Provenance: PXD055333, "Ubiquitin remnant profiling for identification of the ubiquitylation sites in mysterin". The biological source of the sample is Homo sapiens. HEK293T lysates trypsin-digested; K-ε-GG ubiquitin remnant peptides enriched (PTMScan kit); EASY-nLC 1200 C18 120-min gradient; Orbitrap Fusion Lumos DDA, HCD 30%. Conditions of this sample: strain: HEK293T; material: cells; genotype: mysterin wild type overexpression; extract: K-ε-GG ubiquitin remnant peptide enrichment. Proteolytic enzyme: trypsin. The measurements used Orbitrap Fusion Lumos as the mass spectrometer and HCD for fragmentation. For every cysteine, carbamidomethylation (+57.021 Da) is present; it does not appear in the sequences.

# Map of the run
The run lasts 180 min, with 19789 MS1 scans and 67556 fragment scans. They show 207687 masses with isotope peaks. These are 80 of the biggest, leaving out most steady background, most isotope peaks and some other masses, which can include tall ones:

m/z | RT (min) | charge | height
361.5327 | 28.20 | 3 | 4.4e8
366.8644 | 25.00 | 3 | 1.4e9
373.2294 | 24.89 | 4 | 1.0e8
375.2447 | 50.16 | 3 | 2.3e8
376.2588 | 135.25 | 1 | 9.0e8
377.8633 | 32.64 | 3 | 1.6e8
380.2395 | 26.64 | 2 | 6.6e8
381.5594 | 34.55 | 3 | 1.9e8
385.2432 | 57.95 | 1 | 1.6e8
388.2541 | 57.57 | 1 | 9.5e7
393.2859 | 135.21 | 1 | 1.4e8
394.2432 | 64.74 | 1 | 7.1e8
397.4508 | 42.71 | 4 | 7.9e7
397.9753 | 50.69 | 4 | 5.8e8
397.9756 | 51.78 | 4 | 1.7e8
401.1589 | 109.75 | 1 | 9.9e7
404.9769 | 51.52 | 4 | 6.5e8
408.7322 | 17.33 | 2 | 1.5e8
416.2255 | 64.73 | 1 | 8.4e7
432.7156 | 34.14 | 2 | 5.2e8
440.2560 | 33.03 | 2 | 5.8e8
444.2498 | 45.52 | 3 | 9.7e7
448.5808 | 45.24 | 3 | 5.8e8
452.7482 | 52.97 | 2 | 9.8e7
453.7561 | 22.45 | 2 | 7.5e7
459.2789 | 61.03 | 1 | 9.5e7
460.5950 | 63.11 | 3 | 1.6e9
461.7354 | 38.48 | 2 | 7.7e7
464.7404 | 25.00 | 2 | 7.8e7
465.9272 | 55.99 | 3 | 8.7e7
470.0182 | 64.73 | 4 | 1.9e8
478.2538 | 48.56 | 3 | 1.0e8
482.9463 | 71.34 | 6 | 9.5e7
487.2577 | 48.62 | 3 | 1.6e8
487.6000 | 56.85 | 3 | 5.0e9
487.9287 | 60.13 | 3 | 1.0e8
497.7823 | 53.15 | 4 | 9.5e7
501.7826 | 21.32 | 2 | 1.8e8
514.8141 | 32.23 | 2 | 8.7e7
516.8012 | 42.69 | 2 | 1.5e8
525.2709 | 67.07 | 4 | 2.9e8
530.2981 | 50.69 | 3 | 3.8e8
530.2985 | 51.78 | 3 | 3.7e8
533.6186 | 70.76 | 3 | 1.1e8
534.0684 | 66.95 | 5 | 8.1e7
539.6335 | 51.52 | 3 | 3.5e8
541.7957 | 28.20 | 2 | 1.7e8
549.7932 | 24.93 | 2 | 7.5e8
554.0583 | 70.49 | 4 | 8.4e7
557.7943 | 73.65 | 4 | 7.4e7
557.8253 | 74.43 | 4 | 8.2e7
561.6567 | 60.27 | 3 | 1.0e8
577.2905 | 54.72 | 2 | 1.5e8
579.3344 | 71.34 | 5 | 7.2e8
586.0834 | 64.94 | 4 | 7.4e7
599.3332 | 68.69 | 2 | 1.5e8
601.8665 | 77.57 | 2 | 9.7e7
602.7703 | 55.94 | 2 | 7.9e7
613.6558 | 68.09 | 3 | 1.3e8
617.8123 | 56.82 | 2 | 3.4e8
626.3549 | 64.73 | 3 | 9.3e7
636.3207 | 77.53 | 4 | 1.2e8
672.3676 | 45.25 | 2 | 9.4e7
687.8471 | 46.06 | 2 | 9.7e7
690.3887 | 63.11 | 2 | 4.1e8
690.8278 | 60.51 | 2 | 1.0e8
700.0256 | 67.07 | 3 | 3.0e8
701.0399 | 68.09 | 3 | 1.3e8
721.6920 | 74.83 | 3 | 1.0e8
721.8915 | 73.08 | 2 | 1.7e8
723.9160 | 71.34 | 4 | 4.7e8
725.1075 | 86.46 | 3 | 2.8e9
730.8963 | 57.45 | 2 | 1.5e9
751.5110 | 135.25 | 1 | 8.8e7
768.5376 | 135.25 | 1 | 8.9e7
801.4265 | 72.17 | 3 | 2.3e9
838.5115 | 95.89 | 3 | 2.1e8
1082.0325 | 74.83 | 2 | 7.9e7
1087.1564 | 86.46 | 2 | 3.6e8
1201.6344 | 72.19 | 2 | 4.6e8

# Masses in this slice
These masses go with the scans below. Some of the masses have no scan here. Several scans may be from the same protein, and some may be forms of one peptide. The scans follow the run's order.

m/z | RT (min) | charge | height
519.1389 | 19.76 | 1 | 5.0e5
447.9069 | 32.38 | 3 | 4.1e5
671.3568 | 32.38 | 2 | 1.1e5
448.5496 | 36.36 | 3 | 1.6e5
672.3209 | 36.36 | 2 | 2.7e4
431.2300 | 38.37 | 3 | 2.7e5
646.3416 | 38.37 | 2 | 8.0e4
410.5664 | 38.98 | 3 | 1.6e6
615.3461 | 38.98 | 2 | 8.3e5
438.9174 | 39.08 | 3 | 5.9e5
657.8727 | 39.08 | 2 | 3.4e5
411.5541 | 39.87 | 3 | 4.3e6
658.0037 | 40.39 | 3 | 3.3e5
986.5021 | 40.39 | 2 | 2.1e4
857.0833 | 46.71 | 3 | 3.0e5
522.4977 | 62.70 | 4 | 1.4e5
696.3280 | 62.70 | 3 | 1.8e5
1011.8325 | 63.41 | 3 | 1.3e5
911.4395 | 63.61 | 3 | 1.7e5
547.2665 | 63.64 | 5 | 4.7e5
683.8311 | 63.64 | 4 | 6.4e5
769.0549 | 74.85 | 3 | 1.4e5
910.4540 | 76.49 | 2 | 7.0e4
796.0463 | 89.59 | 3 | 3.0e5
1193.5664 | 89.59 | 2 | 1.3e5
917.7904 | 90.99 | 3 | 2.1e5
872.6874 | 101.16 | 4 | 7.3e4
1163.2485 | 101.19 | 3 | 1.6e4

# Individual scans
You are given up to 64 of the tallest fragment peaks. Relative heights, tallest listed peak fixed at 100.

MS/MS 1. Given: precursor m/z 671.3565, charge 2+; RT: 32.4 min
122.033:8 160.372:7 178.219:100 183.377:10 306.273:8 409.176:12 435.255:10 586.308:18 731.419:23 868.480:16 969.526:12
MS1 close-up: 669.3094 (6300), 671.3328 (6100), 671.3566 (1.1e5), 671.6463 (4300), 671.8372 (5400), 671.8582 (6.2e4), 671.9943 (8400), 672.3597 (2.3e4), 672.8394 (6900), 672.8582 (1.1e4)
Ions assigned: 731.419 -> y6 | 868.480 -> y7 | 969.526 -> y8 | 586.308 -> y10 2+
Sequences that fit:
1. AVMATHGVK(gg)GTR, 90%

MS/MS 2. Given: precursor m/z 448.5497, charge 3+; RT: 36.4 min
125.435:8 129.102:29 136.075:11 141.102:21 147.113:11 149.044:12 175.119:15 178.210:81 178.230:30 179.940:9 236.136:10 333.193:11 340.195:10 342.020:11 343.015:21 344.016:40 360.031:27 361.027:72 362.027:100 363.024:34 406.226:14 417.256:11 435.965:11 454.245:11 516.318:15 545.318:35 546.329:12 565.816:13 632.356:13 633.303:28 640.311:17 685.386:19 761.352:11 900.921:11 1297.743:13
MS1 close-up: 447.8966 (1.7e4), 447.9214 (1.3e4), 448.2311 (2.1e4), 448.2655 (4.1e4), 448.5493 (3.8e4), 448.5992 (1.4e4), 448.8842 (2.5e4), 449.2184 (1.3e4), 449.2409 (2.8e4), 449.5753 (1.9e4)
Ions assigned: 147.113 -> y1 | 333.193 -> y2 | 633.303 -> y5 | 761.352 -> y7 | 340.195 -> b2 | 454.245 -> b3 | 640.311 -> b5 | 129.102 -> y1-H2O
Sequences that fit:
1. K(gg)PNEGADGQWK, 90%

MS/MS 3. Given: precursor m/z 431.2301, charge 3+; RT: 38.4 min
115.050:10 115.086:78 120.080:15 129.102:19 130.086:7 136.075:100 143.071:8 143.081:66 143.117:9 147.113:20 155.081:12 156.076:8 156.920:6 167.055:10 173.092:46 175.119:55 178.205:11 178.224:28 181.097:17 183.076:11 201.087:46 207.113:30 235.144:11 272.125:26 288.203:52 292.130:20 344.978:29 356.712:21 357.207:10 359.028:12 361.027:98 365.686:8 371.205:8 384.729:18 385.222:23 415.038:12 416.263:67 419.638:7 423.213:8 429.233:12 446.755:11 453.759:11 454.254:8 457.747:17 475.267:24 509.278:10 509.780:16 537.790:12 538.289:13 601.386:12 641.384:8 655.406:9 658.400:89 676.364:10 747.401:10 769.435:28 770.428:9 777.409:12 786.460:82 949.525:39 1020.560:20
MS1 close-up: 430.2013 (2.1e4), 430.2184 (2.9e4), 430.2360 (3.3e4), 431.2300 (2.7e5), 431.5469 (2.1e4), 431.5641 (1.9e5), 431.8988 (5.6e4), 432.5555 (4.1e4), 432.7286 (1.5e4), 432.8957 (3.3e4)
Ions assigned: 175.119 -> y1 | 288.203 -> y2 | 416.263 -> y3 | 658.400 -> y4 | 786.460 -> y5 | 949.525 -> y6 | 475.267 -> y6 2+ | 1020.560 -> y7 | 143.081 -> b2 | 272.125 -> b3 | 769.435 -> y5-NH3 | 385.222 -> y5-NH3 2+ | 115.086 -> a2 | 173.092 -> internal AE-CO | 183.076 -> internal AE-H2O | 201.087 -> internal AE | 292.130 -> internal YQ | 371.205 -> internal QK(gg) | 136.075 -> imm(Y)
Sequences that fit:
1. AAEAYQK(gg)QLR, 99%

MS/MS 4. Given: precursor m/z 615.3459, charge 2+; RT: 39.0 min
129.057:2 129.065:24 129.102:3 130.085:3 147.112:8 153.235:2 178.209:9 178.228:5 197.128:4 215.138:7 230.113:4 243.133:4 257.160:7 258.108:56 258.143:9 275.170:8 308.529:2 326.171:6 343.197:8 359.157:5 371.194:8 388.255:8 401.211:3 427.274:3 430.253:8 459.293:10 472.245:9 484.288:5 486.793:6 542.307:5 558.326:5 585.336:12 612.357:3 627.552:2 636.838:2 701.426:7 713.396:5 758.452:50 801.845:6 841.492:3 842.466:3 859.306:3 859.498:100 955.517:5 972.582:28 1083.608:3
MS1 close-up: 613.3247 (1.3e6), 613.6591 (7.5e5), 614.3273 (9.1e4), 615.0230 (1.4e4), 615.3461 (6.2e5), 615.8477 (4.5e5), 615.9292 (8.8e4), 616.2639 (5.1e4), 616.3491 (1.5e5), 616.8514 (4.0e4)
Ions assigned: 147.112 -> y1 | 275.170 -> y2 | 388.255 -> y3 | 459.293 -> y4 | 701.426 -> y5 | 758.452 -> y6 | 859.498 -> y7 | 430.253 -> y7 2+ | 972.582 -> y8 | 486.793 -> y8 2+ | 129.065 -> b2 | 258.108 -> b3 | 371.194 -> b4 | 472.245 -> b5 | 955.517 -> b9 | 129.102 -> y1-H2O | 130.085 -> y1-NH3 | 257.160 -> y2-H2O | 258.143 -> y2-NH3 | 841.492 -> y7-H2O | 842.466 -> y7-NH3 | 1083.608 -> y9-H2O | 542.307 -> y9-H2O 2+ | 230.113 -> a3 | 343.197 -> a4 | 197.128 -> internal IT-H2O | 215.138 -> internal IT | 243.133 -> internal EI | 401.211 -> internal TGK(gg) | 484.288 -> internal GK(gg)AI
Sequences that fit:
1. GAEITGK(gg)AIQK, 99%

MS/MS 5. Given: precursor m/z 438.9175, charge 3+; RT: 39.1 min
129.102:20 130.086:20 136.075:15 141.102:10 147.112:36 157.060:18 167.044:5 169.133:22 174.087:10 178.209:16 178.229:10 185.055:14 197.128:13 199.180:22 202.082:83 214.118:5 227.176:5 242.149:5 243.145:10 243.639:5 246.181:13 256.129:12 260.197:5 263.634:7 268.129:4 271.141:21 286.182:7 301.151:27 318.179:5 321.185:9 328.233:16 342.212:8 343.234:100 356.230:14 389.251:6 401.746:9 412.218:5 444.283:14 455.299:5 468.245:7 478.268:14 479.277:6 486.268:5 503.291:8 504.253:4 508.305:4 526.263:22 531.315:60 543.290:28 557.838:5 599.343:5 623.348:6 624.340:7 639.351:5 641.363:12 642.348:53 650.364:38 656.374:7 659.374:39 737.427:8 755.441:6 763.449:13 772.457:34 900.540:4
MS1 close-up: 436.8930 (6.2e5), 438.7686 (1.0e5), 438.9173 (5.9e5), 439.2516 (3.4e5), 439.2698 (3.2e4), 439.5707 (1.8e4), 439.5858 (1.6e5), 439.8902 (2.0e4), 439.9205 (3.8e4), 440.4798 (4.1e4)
Ions assigned: 147.112 -> y1 | 246.181 -> y2 | 343.234 -> y3 | 444.283 -> y4 | 531.315 -> y5 | 659.374 -> y6 | 772.457 -> y7 | 202.082 -> b2 | 301.151 -> b3 | 543.290 -> b4 | 656.374 -> b5 | 129.102 -> y1-H2O | 130.086 -> y1-NH3 | 641.363 -> y6-H2O | 642.348 -> y6-NH3 | 321.185 -> y6-H2O 2+ | 185.055 -> b2-NH3 | 526.263 -> b4-NH3 | 263.634 -> b4-NH3 2+ | 639.351 -> b5-NH3 | 174.087 -> a2 | 169.133 -> internal PV-CO | 197.128 -> internal PV | 214.118 -> internal NV | 242.149 -> internal IQ | 328.233 -> internal K(gg)I-CO | 342.212 -> internal VK(gg) | 356.230 -> internal K(gg)I | 455.299 -> internal VK(gg)I
Sequences that fit:
1. SNVK(gg)IQSTPVK, 99%

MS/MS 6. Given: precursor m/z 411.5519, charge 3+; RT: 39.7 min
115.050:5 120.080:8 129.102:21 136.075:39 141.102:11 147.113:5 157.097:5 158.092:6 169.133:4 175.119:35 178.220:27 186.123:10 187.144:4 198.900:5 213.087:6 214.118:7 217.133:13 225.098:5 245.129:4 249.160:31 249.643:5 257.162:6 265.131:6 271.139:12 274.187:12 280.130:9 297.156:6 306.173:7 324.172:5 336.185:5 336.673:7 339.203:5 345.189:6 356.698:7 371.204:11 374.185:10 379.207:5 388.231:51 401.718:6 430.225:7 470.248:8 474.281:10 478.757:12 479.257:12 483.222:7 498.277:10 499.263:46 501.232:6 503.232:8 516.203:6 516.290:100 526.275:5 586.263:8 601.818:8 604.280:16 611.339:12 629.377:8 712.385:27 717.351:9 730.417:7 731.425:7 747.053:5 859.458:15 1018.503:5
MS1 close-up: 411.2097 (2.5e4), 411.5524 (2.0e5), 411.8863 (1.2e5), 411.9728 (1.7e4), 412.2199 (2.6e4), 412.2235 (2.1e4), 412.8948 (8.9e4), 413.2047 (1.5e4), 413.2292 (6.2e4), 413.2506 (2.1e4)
Ions assigned: 175.119 -> y1 | 274.187 -> y2 | 388.231 -> y3 | 516.290 -> y4 | 629.377 -> y5 | 730.417 -> y6 | 859.458 -> y7 | 374.185 -> b2 | 503.232 -> b3 | 604.280 -> b4 | 717.351 -> b5 | 158.092 -> y1-NH3 | 257.162 -> y2-NH3 | 371.204 -> y3-NH3 | 498.277 -> y4-H2O | 499.263 -> y4-NH3 | 586.263 -> b4-H2O | 186.123 -> internal NV-CO | 214.118 -> internal NV
Sequences that fit:
1. MK(gg)ETLQNVR, 99%

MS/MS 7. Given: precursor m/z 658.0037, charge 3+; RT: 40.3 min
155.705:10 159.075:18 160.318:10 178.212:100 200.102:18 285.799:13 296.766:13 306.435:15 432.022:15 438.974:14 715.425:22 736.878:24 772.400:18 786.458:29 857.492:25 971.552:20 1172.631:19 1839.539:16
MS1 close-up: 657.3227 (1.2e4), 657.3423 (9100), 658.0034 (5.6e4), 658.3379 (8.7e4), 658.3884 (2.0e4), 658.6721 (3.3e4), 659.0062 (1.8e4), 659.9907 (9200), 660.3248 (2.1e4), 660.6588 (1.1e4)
Ions assigned: 715.425 -> y5 | 786.458 -> y6 | 857.492 -> y7 | 971.552 -> y8 | 1172.631 -> y10 | 736.878 -> y13 2+ | 772.400 -> y14 2+ | 159.075 -> b2 | 200.102 -> internal AQ
Sequences that fit:
1. SAAQAAAQTNSNAAGK(gg)QLR, 90%

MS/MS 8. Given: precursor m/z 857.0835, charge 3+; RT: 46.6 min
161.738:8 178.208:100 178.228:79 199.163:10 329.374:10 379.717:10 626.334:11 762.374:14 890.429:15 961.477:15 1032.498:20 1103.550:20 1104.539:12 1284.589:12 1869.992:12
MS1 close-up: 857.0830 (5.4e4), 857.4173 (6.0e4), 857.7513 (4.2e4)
Ions assigned: 762.374 -> y8 | 890.429 -> y9 | 961.477 -> y10 | 1032.498 -> y11 | 1103.550 -> y12
Sequences that fit:
1. EAGGGGVGGPGAK(gg)SAAQAAAQTNSNAAGK, 60%

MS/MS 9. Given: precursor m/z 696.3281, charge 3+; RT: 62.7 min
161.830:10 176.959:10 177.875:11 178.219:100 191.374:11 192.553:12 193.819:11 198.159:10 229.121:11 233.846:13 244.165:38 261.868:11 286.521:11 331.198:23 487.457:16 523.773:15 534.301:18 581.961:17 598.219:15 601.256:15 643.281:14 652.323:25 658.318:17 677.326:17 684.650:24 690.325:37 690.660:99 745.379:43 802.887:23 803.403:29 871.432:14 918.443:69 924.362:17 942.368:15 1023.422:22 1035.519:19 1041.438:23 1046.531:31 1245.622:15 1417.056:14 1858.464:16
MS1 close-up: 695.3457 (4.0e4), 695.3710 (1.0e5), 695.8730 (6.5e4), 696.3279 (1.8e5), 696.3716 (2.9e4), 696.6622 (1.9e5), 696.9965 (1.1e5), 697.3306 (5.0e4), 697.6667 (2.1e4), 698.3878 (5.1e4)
Ions assigned: 244.165 -> y2 | 331.198 -> y3 | 803.403 -> y7 | 918.443 -> y8 | 1046.531 -> y9 | 523.773 -> y9 2+ | 745.379 -> y13 2+ | 802.887 -> y14 2+ | 871.432 -> y15 2+ | 598.219 -> b7 | 942.368 -> b10 | 1041.438 -> b11 | 924.362 -> b10-H2O | 1023.422 -> b11-H2O | 690.325 -> parent-H2O 3+ | 690.660 -> parent-NH3 3+
Sequences that fit:
1. GGSGSHN(deam)WGTVKDELTESPK, 90%

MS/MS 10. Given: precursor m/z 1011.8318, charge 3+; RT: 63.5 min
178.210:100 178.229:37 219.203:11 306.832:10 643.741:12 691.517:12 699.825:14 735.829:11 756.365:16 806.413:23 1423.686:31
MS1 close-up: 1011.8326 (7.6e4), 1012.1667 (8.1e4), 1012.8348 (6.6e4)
Ions assigned: 1423.686 -> y11 | 699.825 -> b13 2+ | 756.365 -> b14 2+
Sequences that fit:
1. AKDTSSEEVNLSHIVPCEPVPEEK(gg)PK, 45%
2. AKDTSSEEVNLSHIVPCEPVPEEKPK(gg), 15%
Positional isomers that this scan does not fully resolve.

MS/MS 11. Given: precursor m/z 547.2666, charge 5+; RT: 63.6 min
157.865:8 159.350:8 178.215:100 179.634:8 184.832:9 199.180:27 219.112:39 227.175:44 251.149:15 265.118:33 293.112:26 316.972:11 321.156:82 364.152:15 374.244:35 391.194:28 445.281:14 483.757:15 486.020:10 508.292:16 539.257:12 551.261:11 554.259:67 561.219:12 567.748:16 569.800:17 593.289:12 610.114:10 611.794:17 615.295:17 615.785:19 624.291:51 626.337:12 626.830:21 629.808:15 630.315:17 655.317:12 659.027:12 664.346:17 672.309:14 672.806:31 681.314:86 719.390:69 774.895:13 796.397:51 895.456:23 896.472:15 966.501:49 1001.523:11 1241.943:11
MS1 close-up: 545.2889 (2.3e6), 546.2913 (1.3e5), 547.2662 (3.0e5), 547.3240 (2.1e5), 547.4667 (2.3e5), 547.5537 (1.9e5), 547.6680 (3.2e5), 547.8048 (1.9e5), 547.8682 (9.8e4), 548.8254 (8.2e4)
Ions assigned: 391.194 -> y3 | 554.259 -> y4 | 796.397 -> y5 | 966.501 -> y7 | 483.757 -> y7 2+ | 629.808 -> y9 2+ | 551.261 -> b5 | 664.346 -> b6 | 624.291 -> b12 2+ | 681.314 -> b13 2+ | 615.785 -> b12-NH3 2+ | 672.309 -> b13-H2O 2+ | 672.806 -> b13-NH3 2+ | 364.152 -> internal YEA | 630.315 -> y9 2+ iso1
Sequences that fit:
1. NLHDALSGHTSNNIYEAVK(gg)YSER, 90%

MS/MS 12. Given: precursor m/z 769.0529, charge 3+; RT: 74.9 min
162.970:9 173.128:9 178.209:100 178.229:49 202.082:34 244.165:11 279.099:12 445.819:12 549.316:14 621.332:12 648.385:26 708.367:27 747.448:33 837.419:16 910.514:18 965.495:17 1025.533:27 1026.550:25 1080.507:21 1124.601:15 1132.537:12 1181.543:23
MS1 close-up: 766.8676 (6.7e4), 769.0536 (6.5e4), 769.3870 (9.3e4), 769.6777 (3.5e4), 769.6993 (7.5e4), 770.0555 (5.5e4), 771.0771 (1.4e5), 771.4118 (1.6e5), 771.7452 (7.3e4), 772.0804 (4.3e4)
Ions assigned: 621.332 -> y5 | 708.367 -> y6 | 837.419 -> y7 | 1080.507 -> y9 | 1181.543 -> y10 | 549.316 -> b6 | 648.385 -> b7 | 747.448 -> b8 | 910.514 -> b9 | 1025.533 -> b10 | 1124.601 -> b11 | 279.099 -> internal YD
Sequences that fit:
1. GAHGIIVVYDVTDQESFNNVK, 99%

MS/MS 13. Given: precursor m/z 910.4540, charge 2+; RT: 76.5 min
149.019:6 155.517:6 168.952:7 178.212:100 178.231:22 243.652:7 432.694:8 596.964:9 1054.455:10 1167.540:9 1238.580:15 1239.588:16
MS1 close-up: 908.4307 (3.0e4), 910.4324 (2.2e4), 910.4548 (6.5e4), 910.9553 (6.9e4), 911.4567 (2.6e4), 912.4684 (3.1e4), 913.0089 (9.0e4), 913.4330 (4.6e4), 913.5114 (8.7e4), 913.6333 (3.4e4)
Ions assigned: 1054.455 -> y8 | 1167.540 -> y9 | 1238.580 -> y10 | 1239.588 -> y10 iso1
Sequences that fit:
1. K(gg)PLEALYGYDYFAR, 60%

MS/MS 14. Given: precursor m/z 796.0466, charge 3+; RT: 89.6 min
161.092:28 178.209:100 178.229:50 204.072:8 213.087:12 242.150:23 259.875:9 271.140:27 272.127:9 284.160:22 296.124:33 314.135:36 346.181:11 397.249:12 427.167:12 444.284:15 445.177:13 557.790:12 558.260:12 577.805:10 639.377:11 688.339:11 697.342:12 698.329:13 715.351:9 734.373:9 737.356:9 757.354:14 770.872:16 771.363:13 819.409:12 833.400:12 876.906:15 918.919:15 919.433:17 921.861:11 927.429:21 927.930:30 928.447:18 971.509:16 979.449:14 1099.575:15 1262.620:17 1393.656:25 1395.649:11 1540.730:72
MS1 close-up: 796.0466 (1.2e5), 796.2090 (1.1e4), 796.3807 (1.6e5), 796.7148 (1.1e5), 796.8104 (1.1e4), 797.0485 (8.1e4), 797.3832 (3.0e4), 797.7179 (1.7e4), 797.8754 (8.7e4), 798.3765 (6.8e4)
Ions assigned: 161.092 -> y2 | 284.160 -> b3 | 397.249 -> b4 | 639.377 -> b5 | 971.509 -> b8 | 1099.575 -> b10 | 1262.620 -> b11 | 1393.656 -> b12 | 697.342 -> b12 2+ | 1540.730 -> b13 | 770.872 -> b13 2+ | 819.409 -> b14 2+ | 876.906 -> b15 2+ | 927.429 -> b16 2+ | 271.140 -> y3-H2O | 272.127 -> y3-NH3 | 688.339 -> b12-H2O 2+ | 918.919 -> b16-NH3 2+ | 296.124 -> internal PDT-H2O | 314.135 -> internal PDT | 346.181 -> internal TML | 445.177 -> internal PDTM | 558.260 -> internal PDTML | 927.930 -> b16 2+ iso1
Sequences that fit:
1. SPVLK(gg)CTAGAYMFPDTMLQAA, 99%

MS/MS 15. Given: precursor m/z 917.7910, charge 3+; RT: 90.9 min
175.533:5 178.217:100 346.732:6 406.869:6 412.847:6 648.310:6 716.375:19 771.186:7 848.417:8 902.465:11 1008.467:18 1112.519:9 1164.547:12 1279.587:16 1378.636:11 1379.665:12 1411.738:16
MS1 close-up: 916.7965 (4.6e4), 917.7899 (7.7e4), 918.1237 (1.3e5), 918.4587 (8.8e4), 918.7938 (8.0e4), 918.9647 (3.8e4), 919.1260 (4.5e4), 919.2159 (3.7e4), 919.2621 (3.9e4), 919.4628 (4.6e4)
Ions assigned: 648.310 -> y6 | 848.417 -> y8 | 1008.467 -> y9 | 1164.547 -> y11 | 1279.587 -> y12 | 1378.636 -> y13
Sequences that fit:
1. QATGGAAK(gg)VSQFLVDGVCTVANCVGK, 60%

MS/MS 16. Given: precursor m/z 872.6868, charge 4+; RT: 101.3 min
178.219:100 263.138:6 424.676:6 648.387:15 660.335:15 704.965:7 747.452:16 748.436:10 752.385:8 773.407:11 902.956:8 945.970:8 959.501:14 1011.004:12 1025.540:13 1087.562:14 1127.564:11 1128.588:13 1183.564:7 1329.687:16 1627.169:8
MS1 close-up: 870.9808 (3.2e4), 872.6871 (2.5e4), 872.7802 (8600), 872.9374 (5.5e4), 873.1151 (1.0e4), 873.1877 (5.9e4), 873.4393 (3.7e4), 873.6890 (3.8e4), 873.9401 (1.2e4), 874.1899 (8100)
Against scan 12, the neutral mass is about 1182.58 Da heavier. Recurring here: that scan's b7, b8 and b10.
Ions assigned: 660.335 -> y5 | 773.407 -> y6 | 959.501 -> y7 | 1087.562 -> y8 | 1329.687 -> y9 | 945.970 -> y14 2+ | 648.387 -> b7 | 747.452 -> b8 | 1025.540 -> b10
Sequences that fit:
1. GAHGIIVVYDVTDQESFNNVK(gg)QWLQEIDR, 90%

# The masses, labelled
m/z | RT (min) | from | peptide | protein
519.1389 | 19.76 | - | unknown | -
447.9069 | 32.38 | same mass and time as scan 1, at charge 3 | AVMATHGVK(gg)GTR | POLR3A
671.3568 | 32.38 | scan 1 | AVMATHGVK(gg)GTR | POLR3A
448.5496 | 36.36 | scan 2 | K(gg)PNEGADGQWK | SERBP1
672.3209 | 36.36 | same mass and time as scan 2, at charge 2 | K(gg)PNEGADGQWK | SERBP1
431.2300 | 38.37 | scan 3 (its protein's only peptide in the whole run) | AAEAYQK(gg)QLR | TONSL (rests on one peptide)
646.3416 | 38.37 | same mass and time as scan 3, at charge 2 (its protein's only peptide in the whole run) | AAEAYQK(gg)QLR | TONSL (rests on one peptide)
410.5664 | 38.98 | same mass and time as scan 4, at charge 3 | GAEITGK(gg)AIQK | SPART
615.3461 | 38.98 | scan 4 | GAEITGK(gg)AIQK | SPART
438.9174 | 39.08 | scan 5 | SNVK(gg)IQSTPVK | RAB1A
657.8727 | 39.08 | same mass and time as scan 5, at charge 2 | SNVK(gg)IQSTPVK | RAB1A
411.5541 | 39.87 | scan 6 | MK(gg)ETLQNVR | SPART
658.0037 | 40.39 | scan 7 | SAAQAAAQTNSNAAGK(gg)QLR | SERBP1
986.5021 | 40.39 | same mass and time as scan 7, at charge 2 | SAAQAAAQTNSNAAGK(gg)QLR | SERBP1
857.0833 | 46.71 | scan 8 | EAGGGGVGGPGAK(gg)SAAQAAAQTNSNAAGK (uncertain) | SERBP1, if the peptide is right
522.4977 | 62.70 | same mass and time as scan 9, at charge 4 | GGSGSHN(deam)WGTVKDELTESPK | SERBP1
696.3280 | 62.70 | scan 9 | GGSGSHN(deam)WGTVKDELTESPK | SERBP1
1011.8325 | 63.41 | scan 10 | AKDTSSEEVNLSHIVPCEPVPEEK(gg)PK (only a guess) | SPART, if the peptide is right
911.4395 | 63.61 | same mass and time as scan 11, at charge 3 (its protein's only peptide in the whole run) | NLHDALSGHTSNNIYEAVK(gg)YSER | ELP3 (rests on one peptide)
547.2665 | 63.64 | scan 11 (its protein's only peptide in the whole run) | NLHDALSGHTSNNIYEAVK(gg)YSER | ELP3 (rests on one peptide)
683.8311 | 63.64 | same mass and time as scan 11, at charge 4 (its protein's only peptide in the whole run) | NLHDALSGHTSNNIYEAVK(gg)YSER | ELP3 (rests on one peptide)
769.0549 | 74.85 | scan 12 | GAHGIIVVYDVTDQESFNNVK | RAB1A
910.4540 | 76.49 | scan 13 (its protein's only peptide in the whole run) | K(gg)PLEALYGYDYFAR (uncertain) | BPHL, if the peptide is right (rests on one peptide)
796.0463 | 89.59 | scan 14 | SPVLK(gg)CTAGAYMFPDTMLQAA | SPART
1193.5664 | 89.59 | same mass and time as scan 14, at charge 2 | SPVLK(gg)CTAGAYMFPDTMLQAA | SPART
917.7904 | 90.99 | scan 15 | QATGGAAK(gg)VSQFLVDGVCTVANCVGK (uncertain) | SPART, if the peptide is right
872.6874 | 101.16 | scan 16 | GAHGIIVVYDVTDQESFNNVK(gg)QWLQEIDR | RAB1A
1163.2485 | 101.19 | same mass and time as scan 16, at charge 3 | GAHGIIVVYDVTDQESFNNVK(gg)QWLQEIDR | RAB1A

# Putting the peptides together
- Scans 2, 7 and 9: 3 peptides of SERPINE1 mRNA-binding protein 1 (SERBP1, Q8NC51). These scans cover residues 53-71, 217-236 and 310-320 of its 408 residues. Scan 8 may belong here too.
- Scans 4, 6 and 14: 3 peptides of Spartin (SPART, Q8N0X7). These scans cover residues 81-89, 283-303 and 441-451 of its 666 residues. Scans 10 and 15 may belong here too.
- Scans 5, 12 and 16: 3 peptides of Ras-related protein Rab-1A (RAB1A, P62820). These scans cover residues 83-111 and 188-198 of its 205 residues.